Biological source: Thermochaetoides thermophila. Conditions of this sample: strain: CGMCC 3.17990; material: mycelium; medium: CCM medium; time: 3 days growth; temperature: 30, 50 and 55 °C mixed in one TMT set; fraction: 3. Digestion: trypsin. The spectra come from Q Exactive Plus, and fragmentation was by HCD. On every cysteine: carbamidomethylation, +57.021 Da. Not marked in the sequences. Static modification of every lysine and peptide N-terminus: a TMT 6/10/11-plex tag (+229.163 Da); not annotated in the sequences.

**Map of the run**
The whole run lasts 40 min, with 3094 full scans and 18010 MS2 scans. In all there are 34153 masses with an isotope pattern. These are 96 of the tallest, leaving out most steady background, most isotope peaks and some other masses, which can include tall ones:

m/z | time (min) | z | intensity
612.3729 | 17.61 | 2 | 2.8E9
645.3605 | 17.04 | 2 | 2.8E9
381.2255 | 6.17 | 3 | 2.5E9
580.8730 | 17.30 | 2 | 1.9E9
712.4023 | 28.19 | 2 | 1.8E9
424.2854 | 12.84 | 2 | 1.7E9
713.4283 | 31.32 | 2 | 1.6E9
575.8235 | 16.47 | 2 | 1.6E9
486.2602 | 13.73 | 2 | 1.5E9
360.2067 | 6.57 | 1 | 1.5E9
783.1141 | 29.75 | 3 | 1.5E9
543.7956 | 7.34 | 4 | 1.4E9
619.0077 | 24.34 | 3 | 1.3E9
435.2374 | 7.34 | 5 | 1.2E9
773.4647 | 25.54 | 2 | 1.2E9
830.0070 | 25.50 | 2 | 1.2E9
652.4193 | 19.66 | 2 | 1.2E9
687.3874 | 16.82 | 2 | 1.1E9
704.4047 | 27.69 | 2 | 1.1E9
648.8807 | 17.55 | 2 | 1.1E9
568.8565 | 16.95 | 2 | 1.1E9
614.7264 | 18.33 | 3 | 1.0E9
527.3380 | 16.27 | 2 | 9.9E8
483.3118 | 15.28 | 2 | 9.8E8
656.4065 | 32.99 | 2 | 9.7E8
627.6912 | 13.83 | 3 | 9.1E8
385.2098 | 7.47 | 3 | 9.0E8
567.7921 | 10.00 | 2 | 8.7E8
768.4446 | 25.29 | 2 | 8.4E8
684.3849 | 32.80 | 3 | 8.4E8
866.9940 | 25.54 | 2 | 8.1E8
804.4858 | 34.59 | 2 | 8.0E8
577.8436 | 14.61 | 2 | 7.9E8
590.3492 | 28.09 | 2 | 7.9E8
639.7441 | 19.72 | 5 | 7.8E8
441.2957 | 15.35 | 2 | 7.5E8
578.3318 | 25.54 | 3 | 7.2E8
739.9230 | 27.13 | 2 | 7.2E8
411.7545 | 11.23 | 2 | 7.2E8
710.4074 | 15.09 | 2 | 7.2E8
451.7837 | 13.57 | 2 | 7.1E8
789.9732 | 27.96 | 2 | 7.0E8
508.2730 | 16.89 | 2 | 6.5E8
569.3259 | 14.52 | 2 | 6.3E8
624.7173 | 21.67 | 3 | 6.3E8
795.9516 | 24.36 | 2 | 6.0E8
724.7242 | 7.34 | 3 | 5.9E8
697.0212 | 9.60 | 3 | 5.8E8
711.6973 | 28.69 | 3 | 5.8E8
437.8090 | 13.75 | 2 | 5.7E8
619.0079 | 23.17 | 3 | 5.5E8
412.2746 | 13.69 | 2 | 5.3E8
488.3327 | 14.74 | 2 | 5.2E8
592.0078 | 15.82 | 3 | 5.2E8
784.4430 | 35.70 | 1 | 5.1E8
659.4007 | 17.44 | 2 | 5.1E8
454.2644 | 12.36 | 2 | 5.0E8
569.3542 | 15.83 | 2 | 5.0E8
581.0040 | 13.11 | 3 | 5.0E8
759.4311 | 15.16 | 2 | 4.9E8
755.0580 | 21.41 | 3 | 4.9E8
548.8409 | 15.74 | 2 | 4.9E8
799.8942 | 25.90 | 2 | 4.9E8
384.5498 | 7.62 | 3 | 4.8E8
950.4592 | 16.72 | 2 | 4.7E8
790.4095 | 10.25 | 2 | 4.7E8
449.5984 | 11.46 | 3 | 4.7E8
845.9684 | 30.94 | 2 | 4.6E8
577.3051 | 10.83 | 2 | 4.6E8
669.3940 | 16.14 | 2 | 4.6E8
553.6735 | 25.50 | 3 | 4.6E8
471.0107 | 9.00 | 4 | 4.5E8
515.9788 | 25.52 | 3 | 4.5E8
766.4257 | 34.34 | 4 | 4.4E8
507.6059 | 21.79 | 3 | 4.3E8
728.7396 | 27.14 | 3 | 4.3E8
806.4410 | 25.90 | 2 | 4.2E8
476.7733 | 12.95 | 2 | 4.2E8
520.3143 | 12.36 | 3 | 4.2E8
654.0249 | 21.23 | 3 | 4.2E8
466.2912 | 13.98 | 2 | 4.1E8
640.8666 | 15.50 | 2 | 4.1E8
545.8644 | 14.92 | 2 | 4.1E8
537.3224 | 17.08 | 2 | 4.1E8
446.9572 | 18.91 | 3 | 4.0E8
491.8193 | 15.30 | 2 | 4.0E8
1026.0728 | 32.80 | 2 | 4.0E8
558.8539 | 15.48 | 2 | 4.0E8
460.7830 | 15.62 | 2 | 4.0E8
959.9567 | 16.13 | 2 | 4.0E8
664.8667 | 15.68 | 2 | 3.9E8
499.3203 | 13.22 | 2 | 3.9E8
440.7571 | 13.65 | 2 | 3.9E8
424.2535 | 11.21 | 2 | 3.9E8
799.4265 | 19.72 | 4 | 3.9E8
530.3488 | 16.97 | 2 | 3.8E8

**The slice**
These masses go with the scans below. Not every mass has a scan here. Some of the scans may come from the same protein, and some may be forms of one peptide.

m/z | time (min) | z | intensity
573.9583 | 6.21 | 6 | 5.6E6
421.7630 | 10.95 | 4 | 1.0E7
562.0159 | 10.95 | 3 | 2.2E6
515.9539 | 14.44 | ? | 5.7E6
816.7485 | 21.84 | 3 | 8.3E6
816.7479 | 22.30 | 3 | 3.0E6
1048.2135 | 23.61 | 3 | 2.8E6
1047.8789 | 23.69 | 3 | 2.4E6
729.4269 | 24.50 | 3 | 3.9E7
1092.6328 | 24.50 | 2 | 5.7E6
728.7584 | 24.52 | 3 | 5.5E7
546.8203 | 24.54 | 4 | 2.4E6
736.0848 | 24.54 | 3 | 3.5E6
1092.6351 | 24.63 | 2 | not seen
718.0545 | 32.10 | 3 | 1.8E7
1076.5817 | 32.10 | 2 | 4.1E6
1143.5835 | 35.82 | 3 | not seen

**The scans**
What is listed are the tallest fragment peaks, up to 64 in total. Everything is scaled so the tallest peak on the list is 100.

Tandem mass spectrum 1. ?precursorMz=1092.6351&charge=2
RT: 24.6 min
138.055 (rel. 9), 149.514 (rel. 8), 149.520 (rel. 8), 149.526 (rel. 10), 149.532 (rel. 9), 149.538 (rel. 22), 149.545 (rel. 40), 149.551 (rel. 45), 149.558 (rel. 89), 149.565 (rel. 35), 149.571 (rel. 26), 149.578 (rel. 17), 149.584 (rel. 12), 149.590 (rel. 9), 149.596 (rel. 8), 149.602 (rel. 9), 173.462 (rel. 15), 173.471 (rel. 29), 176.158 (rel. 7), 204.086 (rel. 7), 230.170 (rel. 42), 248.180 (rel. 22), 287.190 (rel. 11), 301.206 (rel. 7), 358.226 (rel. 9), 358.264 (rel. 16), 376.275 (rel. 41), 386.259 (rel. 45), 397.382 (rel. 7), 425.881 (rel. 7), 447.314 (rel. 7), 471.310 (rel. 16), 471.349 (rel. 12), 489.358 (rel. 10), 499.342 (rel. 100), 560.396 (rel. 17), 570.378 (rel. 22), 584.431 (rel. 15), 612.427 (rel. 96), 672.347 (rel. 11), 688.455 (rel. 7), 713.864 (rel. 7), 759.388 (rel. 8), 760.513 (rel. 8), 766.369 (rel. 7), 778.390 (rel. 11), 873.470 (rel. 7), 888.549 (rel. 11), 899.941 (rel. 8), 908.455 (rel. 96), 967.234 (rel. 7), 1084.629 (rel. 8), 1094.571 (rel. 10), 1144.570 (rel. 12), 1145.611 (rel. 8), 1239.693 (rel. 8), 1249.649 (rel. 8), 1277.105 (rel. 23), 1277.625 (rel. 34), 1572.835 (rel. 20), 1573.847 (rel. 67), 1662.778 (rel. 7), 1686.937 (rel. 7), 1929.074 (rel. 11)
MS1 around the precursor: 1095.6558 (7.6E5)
Peak identities: [(230.170, "cleaved tag"), (287.190, "b1"), (358.264, "a2"), (376.275, "y1"), (386.259, "b2"), (471.349, "a3"), (489.358, "y2"), (499.342, "b3"), (560.396, "y3"), (584.431, "a4"), (612.427, "b4"), (688.455, "y4"), (1572.835, "y12")]
Putative IDs:
  GVIIPTTQEEAQQALK (0.99)

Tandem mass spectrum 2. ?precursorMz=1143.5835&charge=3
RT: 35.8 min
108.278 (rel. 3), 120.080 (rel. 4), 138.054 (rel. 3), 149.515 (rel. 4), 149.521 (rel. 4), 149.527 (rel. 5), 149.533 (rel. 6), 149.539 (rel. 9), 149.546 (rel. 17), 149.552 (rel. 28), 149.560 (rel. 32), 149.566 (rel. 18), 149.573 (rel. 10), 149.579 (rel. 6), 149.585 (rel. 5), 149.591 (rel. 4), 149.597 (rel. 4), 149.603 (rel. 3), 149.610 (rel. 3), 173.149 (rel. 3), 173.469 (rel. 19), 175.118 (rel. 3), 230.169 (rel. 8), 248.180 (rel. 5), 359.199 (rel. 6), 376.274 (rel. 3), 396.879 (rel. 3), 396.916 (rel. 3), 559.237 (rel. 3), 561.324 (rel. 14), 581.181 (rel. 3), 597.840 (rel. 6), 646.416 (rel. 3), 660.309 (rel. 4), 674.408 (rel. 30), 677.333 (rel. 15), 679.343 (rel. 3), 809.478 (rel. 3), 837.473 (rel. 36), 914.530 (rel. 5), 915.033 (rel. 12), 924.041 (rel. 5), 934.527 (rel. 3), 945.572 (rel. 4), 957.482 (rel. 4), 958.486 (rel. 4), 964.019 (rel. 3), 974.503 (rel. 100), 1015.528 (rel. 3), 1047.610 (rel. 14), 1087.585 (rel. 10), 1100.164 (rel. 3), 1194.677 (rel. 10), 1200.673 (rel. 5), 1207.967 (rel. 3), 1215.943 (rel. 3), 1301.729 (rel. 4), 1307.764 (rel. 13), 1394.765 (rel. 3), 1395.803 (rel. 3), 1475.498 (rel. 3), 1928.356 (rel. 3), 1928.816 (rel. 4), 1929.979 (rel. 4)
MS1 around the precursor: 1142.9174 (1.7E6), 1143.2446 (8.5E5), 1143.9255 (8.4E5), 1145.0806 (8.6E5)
Peak identities: [(120.080, "immonium F"), (175.118, "y1"), (230.169, "cleaved tag"), (561.324, "b3"), (646.416, "a4"), (660.309, "y5-NH3"), (674.408, "b4"), (677.333, "y5"), (809.478, "a5"), (837.473, "b5"), (934.527, "b6"), (957.482, "y8-NH3"), (958.486, "y8-NH3 isotope"), (974.503, "y8"), (1047.610, "b7"), (1087.585, "y9"), (1194.677, "b8"), (1200.673, "y10"), (1301.729, "y11"), (1307.764, "b9")]
Putative IDs:
  SMLIYPLFISDQDDEETLIPSLPNQYR selected as M+2 (0.98)

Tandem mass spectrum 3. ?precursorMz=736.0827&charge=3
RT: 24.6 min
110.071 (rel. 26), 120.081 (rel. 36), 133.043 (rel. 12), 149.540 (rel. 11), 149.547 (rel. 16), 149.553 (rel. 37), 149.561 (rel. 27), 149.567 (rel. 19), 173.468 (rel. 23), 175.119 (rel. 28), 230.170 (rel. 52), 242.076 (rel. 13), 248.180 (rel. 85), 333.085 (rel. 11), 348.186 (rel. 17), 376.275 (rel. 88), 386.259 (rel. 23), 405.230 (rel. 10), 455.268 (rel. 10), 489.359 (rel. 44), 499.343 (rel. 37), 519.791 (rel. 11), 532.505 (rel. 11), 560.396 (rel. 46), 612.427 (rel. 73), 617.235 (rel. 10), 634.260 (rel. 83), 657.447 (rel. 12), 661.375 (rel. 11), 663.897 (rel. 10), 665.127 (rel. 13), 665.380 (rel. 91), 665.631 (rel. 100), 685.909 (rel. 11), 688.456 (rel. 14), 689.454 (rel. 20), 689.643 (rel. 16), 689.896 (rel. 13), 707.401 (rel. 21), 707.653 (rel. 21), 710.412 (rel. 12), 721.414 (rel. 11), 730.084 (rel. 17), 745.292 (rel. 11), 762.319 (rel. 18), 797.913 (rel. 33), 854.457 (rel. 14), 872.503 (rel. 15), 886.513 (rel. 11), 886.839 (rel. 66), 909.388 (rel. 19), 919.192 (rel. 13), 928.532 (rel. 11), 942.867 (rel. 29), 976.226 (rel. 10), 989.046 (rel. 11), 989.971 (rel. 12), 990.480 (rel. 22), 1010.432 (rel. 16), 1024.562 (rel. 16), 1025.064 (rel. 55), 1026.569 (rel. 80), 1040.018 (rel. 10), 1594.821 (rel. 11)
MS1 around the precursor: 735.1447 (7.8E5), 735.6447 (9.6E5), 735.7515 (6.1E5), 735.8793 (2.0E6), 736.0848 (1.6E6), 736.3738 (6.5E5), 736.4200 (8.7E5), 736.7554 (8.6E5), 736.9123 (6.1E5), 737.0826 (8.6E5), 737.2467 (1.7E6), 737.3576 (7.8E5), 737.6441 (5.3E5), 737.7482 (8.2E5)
Against scan 1, the neutral mass is about 21.97 Da heavier. Shared peaks include that scan's b2, b3, b4, y1, y2, y3 and y4. Moved by the same mass: scan 1's y12 to 1594.821.
Peak identities: [(230.170, "cleaved tag"), (376.275, "y1"), (386.259, "b2"), (489.359, "y2"), (499.343, "b3"), (519.791, "y7 2+"), (560.396, "y3"), (612.427, "b4"), (688.456, "y4"), (730.084, "parent-H2O 3+"), (797.913, "y12 2+"), (854.457, "y13 2+"), (1594.821, "y12")]
Putative IDs:
  GVIIPTTQEEAQQALK + a sodium ion in place of a proton (+21.982 Da) (site open) (0.90)

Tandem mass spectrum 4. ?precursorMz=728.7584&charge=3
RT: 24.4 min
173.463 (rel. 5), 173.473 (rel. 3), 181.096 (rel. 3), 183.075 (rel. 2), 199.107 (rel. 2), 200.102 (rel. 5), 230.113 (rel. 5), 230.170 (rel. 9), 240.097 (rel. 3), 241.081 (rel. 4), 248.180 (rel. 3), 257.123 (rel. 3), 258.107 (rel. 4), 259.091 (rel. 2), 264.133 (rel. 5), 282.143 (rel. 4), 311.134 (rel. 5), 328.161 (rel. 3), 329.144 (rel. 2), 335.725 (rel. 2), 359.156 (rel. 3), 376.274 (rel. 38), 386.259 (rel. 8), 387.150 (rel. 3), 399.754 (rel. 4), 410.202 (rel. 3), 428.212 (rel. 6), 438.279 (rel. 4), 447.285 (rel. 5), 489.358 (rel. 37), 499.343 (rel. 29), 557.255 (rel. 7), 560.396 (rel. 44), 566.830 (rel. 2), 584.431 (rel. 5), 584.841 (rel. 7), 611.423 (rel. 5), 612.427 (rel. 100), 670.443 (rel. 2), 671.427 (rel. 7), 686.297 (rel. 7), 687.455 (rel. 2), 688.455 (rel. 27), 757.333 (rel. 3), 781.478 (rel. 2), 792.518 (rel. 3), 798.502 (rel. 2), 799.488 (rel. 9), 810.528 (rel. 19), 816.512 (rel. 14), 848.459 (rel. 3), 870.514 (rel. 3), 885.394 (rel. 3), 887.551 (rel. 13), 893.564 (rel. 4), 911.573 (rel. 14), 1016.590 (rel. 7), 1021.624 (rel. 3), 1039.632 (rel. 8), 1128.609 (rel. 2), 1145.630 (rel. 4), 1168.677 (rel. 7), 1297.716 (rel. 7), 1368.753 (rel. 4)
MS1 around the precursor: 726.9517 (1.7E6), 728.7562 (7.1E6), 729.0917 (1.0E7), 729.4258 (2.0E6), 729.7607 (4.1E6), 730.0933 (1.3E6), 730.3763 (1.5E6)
The same neutral mass as scan 1, in a different charge state and at about the same time. Recurring here: that scan's b2, b3, b4, y1, y2, y3 and y4.
Peak identities: [(181.096, "int(PT-H2O)"), (199.107, "int(PT)"), (200.102, "int(AQ)"), (230.113, "int(TQ)"), (230.170, "cleaved tag"), (240.097, "int(QE-H2O)"), (241.081, "int(EE-H2O)"), (257.123, "int(QQ)"), (258.107, "int(QE)"), (259.091, "int(EE)"), (311.134, "int(EAQ-H2O)"), (328.161, "int(AQQ)"), (329.144, "int(EAQ)"), (359.156, "int(TQE)"), (376.274, "y1"), (386.259, "b2"), (387.150, "int(QEE)"), (428.212, "int(PTTQ)"), (489.358, "y2"), (499.343, "b3"), (557.255, "int(PTTQE)"), (560.396, "y3"), (584.431, "a4"), (612.427, "b4"), (670.443, "y4-H2O"), (671.427, "y4-NH3"), (686.297, "int(PTTQEE)"), (688.455, "y4"), (792.518, "b6-H2O"), (799.488, "y5-NH3"), (810.528, "b6"), (816.512, "y5"), (870.514, "y6-NH3"), (887.551, "y6"), (893.564, "b7-H2O"), (911.573, "b7"), (1016.590, "y7"), (1021.624, "b8-H2O"), (1039.632, "b8"), (1128.609, "y8-NH3"), (1145.630, "y8"), (1168.677, "b9"), (1297.716, "b10"), (1368.753, "b11")]
Putative IDs:
  GVIIPTTQEEAQQALK (0.99)

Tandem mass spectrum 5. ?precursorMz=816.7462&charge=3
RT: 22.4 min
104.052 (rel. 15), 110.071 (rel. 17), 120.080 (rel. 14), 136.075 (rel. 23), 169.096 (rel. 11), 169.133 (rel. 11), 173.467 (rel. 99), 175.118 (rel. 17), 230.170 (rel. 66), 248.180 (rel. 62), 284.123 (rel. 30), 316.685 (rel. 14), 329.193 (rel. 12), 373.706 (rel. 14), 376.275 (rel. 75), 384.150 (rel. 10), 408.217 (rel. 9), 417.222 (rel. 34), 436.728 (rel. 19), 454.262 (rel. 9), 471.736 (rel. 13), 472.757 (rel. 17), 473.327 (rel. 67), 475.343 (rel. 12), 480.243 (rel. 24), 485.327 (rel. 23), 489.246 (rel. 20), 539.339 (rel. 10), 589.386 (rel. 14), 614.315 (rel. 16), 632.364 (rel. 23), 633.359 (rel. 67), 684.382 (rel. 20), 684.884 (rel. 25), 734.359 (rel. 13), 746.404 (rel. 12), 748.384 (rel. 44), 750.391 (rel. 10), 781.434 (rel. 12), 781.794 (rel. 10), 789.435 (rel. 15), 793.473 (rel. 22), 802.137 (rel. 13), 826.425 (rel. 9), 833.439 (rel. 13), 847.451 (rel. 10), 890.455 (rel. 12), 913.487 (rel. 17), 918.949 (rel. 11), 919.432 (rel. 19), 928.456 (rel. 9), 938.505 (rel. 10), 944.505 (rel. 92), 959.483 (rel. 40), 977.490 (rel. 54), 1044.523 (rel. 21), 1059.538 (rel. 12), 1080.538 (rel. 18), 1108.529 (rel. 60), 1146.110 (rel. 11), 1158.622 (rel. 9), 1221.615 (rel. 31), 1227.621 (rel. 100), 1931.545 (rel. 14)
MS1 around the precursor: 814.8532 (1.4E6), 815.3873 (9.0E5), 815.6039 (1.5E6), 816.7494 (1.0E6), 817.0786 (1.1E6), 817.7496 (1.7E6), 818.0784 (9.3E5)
Peak identities: [(104.052, "immonium M"), (169.096, "int(PA)"), (230.170, "cleaved tag"), (284.123, "int(PAD)"), (376.275, "y1"), (472.757, "y6 2+"), (473.327, "y2"), (480.243, "int(PADPV)"), (485.327, "b3"), (614.315, "y9 2+"), (632.364, "b4"), (633.359, "y3"), (746.404, "b5"), (748.384, "y4"), (833.439, "b6"), (847.451, "y5"), (890.455, "b7"), (913.487, "b8-CH4SO"), (944.505, "y6"), (959.483, "b8-H2O"), (977.490, "b8"), (1059.538, "y7"), (1080.538, "a9"), (1108.529, "b9"), (1221.615, "b10"), (1227.621, "y9")]
Putative IDs:
  AAIM(+15.99)NSGSMIPADPVDCPK (0.99)

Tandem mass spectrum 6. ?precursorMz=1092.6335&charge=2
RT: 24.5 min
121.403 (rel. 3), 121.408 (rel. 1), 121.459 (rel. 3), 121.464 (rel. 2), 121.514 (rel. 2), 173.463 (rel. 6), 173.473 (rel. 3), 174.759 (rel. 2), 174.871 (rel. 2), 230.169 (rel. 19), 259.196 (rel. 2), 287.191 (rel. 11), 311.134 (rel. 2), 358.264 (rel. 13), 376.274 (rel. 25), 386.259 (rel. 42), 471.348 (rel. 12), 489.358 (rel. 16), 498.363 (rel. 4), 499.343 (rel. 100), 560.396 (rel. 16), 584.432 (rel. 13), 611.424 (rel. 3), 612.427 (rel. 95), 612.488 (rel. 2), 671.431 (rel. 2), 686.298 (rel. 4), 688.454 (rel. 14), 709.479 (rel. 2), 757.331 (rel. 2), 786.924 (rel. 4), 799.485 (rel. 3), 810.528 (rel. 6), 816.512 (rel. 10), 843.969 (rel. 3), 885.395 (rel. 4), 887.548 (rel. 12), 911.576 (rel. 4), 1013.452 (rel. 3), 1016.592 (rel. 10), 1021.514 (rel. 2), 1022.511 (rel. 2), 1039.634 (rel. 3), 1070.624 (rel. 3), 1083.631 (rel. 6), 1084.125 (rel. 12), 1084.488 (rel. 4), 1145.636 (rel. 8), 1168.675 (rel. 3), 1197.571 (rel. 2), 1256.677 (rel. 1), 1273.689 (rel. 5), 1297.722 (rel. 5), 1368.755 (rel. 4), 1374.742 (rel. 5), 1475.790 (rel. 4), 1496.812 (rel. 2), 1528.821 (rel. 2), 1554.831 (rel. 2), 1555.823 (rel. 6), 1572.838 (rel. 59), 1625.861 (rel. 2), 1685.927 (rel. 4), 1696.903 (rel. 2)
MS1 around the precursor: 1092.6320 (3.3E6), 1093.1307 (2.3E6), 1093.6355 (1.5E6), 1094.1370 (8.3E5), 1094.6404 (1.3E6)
The same neutral mass as scan 4, at another charge and at about the same time. Recurring here: that scan's y1, y2, y3, y4, y5, y6, y7 and y8.
Peak identities: [(230.169, "cleaved tag"), (259.196, "a1"), (287.191, "b1"), (358.264, "a2"), (376.274, "y1"), (386.259, "b2"), (471.348, "a3"), (489.358, "y2"), (499.343, "b3"), (560.396, "y3"), (584.432, "a4"), (612.427, "b4"), (671.431, "y4-NH3"), (686.298, "int(PTTQEE)"), (688.454, "y4"), (709.479, "b5"), (786.924, "y12 2+"), (799.485, "y5-NH3"), (810.528, "b6"), (816.512, "y5"), (887.548, "y6"), (911.576, "b7"), (1016.592, "y7"), (1039.634, "b8"), (1083.631, "parent-H2O 2+"), (1084.125, "parent-NH3 2+"), (1145.636, "y8"), (1168.675, "b9"), (1273.689, "y9"), (1297.722, "b10"), (1368.755, "b11"), (1374.742, "y10"), (1475.790, "y11"), (1496.812, "b12"), (1554.831, "y12-H2O"), (1555.823, "y12-NH3"), (1572.838, "y12"), (1685.927, "y13")]
Putative IDs:
  GVIIPTTQEEAQQALK (0.99)

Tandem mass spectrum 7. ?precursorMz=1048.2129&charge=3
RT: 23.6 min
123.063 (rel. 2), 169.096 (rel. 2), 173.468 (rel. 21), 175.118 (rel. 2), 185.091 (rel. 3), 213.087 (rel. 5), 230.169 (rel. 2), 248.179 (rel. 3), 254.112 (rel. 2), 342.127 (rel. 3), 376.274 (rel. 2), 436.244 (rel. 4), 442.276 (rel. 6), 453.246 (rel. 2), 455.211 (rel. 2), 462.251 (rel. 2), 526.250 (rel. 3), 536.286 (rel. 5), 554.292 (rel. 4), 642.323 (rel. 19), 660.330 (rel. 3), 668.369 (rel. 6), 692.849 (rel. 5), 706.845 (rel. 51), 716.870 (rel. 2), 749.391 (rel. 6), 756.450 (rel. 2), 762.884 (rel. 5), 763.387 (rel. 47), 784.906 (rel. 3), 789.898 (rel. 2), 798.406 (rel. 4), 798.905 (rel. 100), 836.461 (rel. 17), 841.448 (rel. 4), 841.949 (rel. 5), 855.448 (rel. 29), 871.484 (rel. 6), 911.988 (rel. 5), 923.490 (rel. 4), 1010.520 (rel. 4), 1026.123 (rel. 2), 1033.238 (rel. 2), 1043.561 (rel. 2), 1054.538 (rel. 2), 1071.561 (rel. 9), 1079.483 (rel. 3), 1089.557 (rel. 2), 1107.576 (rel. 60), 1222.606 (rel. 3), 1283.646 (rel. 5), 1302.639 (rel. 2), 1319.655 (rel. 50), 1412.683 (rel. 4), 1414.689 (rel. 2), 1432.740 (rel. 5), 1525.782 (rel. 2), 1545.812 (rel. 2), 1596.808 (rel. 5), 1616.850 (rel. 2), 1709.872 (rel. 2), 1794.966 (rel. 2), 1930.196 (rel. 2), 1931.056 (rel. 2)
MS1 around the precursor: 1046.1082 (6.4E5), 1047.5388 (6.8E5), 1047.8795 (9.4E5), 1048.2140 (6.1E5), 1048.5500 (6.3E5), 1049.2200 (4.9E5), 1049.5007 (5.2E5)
Peak identities: [(169.096, "int(PA)"), (175.118, "y1"), (185.091, "int(PS)"), (213.087, "int(PD)"), (230.169, "cleaved tag"), (342.127, "int(EPD)"), (436.244, "b5 2+"), (442.276, "y4"), (453.246, "y9-H2O 2+"), (455.211, "int(PDEI)"), (462.251, "y9 2+"), (526.250, "int(PDEIA)"), (536.286, "b7 2+"), (554.292, "y11 2+"), (642.323, "b9 2+"), (660.330, "y13 2+"), (668.369, "y6"), (706.845, "b10 2+"), (716.870, "y14 2+"), (756.450, "b4"), (763.387, "b11 2+"), (789.898, "b12-H2O 2+"), (798.905, "b12 2+"), (836.461, "y8"), (855.448, "b13 2+"), (871.484, "b5"), (911.988, "b14 2+"), (923.490, "y9"), (1010.520, "y10"), (1043.561, "a7"), (1054.538, "b7-NH3"), (1071.561, "b7"), (1089.557, "y11-H2O"), (1107.576, "y11"), (1222.606, "y12"), (1283.646, "b9"), (1302.639, "y13-NH3"), (1319.655, "y13"), (1412.683, "b10"), (1432.740, "y14"), (1525.782, "b11"), (1545.812, "y15"), (1596.808, "b12"), (1616.850, "y16"), (1709.872, "b13")]
Putative IDs:
  LRQEDAEPDEIAIIPDPSSPAPEPVAR selected as M+1 (0.99)

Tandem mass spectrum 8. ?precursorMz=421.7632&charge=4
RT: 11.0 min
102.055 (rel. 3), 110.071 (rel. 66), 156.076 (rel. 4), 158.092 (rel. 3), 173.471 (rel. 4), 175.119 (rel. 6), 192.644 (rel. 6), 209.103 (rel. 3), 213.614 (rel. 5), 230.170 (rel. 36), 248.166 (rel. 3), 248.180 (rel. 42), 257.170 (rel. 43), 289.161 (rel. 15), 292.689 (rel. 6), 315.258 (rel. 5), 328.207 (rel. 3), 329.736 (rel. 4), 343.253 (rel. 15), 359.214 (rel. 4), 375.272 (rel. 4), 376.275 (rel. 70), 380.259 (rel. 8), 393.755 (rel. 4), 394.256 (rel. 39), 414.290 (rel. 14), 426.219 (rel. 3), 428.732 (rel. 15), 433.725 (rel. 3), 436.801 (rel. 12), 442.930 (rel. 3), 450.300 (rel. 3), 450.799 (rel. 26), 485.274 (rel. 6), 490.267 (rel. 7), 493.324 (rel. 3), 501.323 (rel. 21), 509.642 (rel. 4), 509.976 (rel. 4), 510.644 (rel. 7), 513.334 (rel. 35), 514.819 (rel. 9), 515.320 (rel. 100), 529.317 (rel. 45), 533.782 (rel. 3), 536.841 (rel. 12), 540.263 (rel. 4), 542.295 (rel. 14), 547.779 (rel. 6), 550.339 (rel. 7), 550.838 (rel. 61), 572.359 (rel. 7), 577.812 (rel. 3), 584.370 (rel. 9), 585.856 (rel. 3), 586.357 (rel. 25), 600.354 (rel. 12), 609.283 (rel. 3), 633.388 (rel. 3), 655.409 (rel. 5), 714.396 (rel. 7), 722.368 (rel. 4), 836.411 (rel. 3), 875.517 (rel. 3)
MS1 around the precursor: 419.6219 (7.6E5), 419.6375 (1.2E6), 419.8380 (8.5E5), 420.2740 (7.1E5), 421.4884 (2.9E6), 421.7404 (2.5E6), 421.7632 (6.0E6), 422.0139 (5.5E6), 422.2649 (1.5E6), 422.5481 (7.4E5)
Peak identities: [(102.055, "immonium E"), (110.071, "immonium H"), (209.103, "int(AH)"), (230.170, "cleaved tag"), (257.170, "y2 2+"), (292.689, "y3 2+"), (328.207, "y4 2+"), (329.736, "b2 2+"), (376.275, "y1"), (394.256, "b3 2+"), (450.799, "b4 2+"), (513.334, "y2"), (515.320, "b5 2+"), (550.838, "b6 2+"), (584.370, "y3"), (586.357, "b7 2+"), (655.409, "y4")]
Putative IDs:
  KAEIEAAHK (0.99)

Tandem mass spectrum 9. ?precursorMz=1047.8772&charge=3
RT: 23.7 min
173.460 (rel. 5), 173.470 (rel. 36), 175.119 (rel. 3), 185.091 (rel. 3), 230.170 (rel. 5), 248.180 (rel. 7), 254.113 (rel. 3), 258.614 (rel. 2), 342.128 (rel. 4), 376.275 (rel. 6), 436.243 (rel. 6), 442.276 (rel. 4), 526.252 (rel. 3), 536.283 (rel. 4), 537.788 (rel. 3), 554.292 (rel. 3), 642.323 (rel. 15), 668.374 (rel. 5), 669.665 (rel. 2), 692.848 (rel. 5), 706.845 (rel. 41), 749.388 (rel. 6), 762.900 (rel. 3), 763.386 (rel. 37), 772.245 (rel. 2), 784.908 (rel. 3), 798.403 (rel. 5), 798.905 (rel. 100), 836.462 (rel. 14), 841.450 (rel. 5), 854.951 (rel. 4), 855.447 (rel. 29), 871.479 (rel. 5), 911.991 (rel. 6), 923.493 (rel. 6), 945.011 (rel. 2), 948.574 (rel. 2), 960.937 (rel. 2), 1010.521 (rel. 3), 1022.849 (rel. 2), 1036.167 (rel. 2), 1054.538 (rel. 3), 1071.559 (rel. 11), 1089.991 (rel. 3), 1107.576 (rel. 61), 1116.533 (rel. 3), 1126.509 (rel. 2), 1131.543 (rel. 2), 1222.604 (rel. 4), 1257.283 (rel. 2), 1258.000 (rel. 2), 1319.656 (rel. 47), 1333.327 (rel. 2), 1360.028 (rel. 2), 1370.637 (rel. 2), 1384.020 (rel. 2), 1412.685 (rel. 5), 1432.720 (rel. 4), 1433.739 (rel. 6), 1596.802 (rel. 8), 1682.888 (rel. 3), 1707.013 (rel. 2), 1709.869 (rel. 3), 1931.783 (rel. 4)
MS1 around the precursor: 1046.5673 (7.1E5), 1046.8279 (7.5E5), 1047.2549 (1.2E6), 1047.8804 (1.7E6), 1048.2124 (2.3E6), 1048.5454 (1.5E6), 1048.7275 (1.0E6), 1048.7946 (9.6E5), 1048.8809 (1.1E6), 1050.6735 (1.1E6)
Peak identities: [(175.119, "y1"), (185.091, "int(PS)"), (230.170, "cleaved tag"), (342.128, "int(EPD)"), (436.243, "b5 2+"), (442.276, "y4"), (526.252, "int(PDEIA)"), (536.283, "b7 2+"), (554.292, "y11 2+"), (642.323, "b9 2+"), (668.374, "y6"), (706.845, "b10 2+"), (763.386, "b11 2+"), (798.905, "b12 2+"), (836.462, "y8"), (855.447, "b13 2+"), (871.479, "b5"), (911.991, "b14 2+"), (923.493, "y9"), (1010.521, "y10"), (1054.538, "b7-NH3"), (1071.559, "b7"), (1107.576, "y11"), (1222.604, "y12"), (1319.656, "y13"), (1412.685, "b10"), (1596.802, "b12")]
Putative IDs:
  LRQEDAEPDEIAIIPDPSSPAPEPVAR (0.99)

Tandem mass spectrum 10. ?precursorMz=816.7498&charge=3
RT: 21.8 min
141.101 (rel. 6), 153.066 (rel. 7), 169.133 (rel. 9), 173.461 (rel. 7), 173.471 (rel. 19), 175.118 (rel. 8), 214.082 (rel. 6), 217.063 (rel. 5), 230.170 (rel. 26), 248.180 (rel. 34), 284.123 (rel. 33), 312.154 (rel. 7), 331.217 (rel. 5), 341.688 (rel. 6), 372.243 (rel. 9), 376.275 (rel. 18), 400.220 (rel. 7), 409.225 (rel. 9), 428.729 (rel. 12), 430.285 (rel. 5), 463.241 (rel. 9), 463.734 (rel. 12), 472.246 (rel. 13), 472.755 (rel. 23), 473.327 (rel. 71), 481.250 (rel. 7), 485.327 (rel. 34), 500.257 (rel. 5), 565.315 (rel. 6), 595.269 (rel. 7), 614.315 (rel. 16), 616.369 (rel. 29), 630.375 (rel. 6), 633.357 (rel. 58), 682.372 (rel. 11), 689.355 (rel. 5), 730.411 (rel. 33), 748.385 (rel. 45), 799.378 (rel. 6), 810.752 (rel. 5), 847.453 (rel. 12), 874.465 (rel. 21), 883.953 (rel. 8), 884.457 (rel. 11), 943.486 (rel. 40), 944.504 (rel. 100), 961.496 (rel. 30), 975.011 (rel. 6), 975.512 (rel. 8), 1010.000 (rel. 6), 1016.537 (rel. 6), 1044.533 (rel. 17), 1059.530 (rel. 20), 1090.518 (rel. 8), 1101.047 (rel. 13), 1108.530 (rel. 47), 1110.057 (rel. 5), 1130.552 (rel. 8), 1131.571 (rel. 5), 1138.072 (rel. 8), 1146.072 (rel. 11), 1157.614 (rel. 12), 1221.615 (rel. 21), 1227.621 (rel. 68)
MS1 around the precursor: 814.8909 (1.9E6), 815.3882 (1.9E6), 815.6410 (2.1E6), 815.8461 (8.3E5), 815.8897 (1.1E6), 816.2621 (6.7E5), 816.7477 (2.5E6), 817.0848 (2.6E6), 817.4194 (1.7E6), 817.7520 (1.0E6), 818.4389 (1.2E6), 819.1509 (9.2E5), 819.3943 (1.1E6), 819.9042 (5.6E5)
The same precursor as scan 5. A modification may sit on another residue here, which would move the fragments between the two sites. Recurring here: that scan's y3, y4, y5, y6, y6 2+, y7, y9 and y9 2+.
Peak identities: [(230.170, "cleaved tag"), (284.123, "int(PAD)"), (312.154, "int(DPV)"), (372.243, "b2"), (376.275, "y1"), (472.755, "y6 2+"), (473.327, "y2"), (485.327, "b3"), (595.269, "int(PADPVD)"), (614.315, "y9 2+"), (616.369, "b4"), (633.357, "y3"), (730.411, "b5"), (748.385, "y4"), (847.453, "y5"), (874.465, "b7"), (943.486, "b8-H2O"), (944.504, "y6"), (961.496, "b8"), (1044.533, "b9-CH4SO"), (1059.530, "y7"), (1090.518, "b9-H2O"), (1108.530, "b9"), (1157.614, "b10-CH4SO"), (1221.615, "b10"), (1227.621, "y9")]
Putative IDs:
  AAIMNSGSM(+15.99)IPADPVDCPK (0.99)

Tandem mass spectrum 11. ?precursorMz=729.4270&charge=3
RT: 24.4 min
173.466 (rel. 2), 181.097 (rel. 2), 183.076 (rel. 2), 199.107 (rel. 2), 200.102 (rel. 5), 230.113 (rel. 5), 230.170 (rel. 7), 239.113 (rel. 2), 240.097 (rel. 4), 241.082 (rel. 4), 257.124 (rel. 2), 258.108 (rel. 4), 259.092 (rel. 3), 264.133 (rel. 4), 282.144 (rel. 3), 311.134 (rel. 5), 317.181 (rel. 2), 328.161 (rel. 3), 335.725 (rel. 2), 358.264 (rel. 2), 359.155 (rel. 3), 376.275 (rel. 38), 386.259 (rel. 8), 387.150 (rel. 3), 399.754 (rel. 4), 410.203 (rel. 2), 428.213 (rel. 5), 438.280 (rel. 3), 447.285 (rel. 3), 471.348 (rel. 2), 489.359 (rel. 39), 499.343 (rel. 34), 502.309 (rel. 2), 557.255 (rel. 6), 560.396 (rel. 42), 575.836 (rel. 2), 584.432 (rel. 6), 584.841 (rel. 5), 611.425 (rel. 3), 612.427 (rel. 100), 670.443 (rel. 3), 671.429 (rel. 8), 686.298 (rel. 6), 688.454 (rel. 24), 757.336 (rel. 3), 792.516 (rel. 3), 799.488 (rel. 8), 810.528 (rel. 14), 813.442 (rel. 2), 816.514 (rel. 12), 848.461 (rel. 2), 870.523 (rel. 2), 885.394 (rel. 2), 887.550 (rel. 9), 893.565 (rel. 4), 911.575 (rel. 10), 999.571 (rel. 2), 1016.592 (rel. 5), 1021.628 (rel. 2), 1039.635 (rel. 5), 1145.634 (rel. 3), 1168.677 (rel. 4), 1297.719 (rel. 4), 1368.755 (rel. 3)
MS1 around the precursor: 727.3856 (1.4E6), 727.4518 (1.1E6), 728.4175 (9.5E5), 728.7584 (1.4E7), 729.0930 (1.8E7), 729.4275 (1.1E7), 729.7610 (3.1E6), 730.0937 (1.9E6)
Peak identities: [(181.097, "int(PT-H2O)"), (199.107, "int(PT)"), (200.102, "int(AQ)"), (230.113, "int(TQ)"), (230.170, "cleaved tag"), (240.097, "int(QE-H2O)"), (241.082, "int(EE-H2O)"), (257.124, "int(QQ)"), (258.108, "int(QE)"), (259.092, "int(EE)"), (328.161, "int(AQQ)"), (358.264, "a2"), (359.155, "int(TQE)"), (376.275, "y1"), (386.259, "b2"), (387.150, "int(QEE)"), (428.213, "int(PTTQ)"), (471.348, "a3"), (489.359, "y2"), (499.343, "b3"), (557.255, "int(PTTQE)"), (560.396, "y3"), (584.432, "a4"), (612.427, "b4"), (670.443, "y4-H2O"), (671.429, "y4-NH3"), (686.298, "int(PTTQEE)"), (688.454, "y4"), (792.516, "b6-H2O"), (799.488, "y5-NH3"), (810.528, "b6"), (816.514, "y5"), (870.523, "y6-NH3"), (887.550, "y6"), (893.565, "b7-H2O"), (911.575, "b7"), (999.571, "y7-NH3"), (1016.592, "y7"), (1021.628, "b8-H2O"), (1039.635, "b8"), (1145.634, "y8"), (1168.677, "b9"), (1297.719, "b10"), (1368.755, "b11")]
Putative IDs:
  GVIIPTTQEEAQQALK selected as M+2 (0.99)

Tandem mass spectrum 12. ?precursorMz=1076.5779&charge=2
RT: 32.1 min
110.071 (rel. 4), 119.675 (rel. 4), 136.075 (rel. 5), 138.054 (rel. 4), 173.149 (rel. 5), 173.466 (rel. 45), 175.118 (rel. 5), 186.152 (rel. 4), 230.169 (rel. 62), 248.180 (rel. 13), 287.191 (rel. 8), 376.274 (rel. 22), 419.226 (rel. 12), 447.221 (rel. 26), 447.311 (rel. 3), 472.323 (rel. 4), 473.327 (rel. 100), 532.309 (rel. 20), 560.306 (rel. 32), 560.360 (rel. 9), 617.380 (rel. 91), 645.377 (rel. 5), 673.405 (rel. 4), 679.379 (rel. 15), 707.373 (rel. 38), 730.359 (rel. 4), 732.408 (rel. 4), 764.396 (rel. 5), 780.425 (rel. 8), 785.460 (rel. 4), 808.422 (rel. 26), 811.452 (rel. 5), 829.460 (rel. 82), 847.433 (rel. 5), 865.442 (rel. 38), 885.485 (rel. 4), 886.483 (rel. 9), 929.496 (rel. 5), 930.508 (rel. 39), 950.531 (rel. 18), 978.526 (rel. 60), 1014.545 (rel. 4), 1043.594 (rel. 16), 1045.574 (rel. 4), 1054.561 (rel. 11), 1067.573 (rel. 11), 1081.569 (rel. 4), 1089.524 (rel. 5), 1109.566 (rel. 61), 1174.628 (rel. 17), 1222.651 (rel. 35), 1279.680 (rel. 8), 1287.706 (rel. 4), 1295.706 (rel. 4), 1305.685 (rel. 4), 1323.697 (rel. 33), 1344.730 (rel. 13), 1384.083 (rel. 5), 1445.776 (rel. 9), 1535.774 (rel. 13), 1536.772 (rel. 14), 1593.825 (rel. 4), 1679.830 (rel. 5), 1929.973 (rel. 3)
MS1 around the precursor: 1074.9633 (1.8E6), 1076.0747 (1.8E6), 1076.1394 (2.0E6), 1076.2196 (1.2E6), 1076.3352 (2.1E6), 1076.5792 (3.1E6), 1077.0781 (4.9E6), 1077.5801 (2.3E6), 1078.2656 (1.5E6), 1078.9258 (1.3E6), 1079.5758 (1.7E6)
Peak identities: [(230.169, "cleaved tag"), (287.191, "b1"), (376.274, "y1"), (419.226, "a2"), (447.221, "b2"), (473.327, "y2"), (532.309, "a3"), (560.306, "b3"), (560.360, "y3"), (617.380, "y4"), (679.379, "a4"), (707.373, "b4"), (732.408, "y5"), (780.425, "a5"), (808.422, "b5"), (811.452, "y6-H2O"), (829.460, "y6"), (847.433, "b6-H2O"), (865.442, "b6"), (930.508, "y7"), (950.531, "a7"), (978.526, "b7"), (1043.594, "y8"), (1067.573, "parent-H2O 2+"), (1081.569, "a8"), (1109.566, "b8"), (1174.628, "y9"), (1222.651, "b9"), (1287.706, "y10"), (1295.706, "a10"), (1305.685, "b10-H2O"), (1323.697, "b10"), (1344.730, "y11"), (1445.776, "y12"), (1535.774, "b12"), (1536.772, "b12 isotope"), (1679.830, "b14")]
Putative IDs:
  GCLFTGLMITPDGSPK (0.99)

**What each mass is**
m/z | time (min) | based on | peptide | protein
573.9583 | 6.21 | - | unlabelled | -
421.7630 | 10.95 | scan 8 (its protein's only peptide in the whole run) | KAEIEAAHK | ethanolamine-phosphate cytidylyltransferase (G0SEA4) (rests on one peptide)
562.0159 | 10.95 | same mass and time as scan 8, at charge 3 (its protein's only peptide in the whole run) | KAEIEAAHK | ethanolamine-phosphate cytidylyltransferase (G0SEA4) (rests on one peptide)
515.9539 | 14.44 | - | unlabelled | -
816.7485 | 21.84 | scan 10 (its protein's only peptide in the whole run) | AAIMNSGSM(+15.99)IPADPVDCPK | Carboxylic ester hydrolase (G0S3E7) (rests on one peptide)
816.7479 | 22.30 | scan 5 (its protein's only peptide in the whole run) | AAIM(+15.99)NSGSMIPADPVDCPK | Carboxylic ester hydrolase (G0S3E7) (rests on one peptide)
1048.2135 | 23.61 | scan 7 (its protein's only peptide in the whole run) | LRQEDAEPDEIAIIPDPSSPAPEPVAR selected as M+1 | Uncharacterized protein (G0SBQ2) (rests on one peptide)
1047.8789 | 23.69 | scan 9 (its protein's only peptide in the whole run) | LRQEDAEPDEIAIIPDPSSPAPEPVAR | Uncharacterized protein (G0SBQ2) (rests on one peptide)
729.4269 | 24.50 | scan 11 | GVIIPTTQEEAQQALK selected as M+2 | Putative bifunctional purine biosynthetic protein (G0SHI9)
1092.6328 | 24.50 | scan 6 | GVIIPTTQEEAQQALK | Putative bifunctional purine biosynthetic protein (G0SHI9)
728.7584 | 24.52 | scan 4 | GVIIPTTQEEAQQALK | Putative bifunctional purine biosynthetic protein (G0SHI9)
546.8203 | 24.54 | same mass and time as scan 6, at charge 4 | GVIIPTTQEEAQQALK | Putative bifunctional purine biosynthetic protein (G0SHI9)
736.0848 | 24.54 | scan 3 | GVIIPTTQEEAQQALK, carrying a sodium ion in place of a proton (+21.982 Da) at an undetermined site | Putative bifunctional purine biosynthetic protein (G0SHI9)
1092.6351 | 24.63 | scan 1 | GVIIPTTQEEAQQALK | Putative bifunctional purine biosynthetic protein (G0SHI9)
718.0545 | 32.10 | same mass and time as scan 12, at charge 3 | GCLFTGLMITPDGSPK | Putative bifunctional purine biosynthetic protein (G0SHI9)
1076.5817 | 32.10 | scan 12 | GCLFTGLMITPDGSPK | Putative bifunctional purine biosynthetic protein (G0SHI9)
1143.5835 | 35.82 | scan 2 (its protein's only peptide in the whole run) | SMLIYPLFISDQDDEETLIPSLPNQYR selected as M+2 | Delta-aminolevulinic acid dehydratase (G0SDI8) (rests on one peptide)

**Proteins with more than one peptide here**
- Scans 1, 3, 4, 6, 11 and 12: 2 peptides of Putative bifunctional purine biosynthetic protein (CTHT_0070180, G0SHI9, Chaetomium thermophilum). These scans cover residues 157-172 and 271-286 of its 786 residues.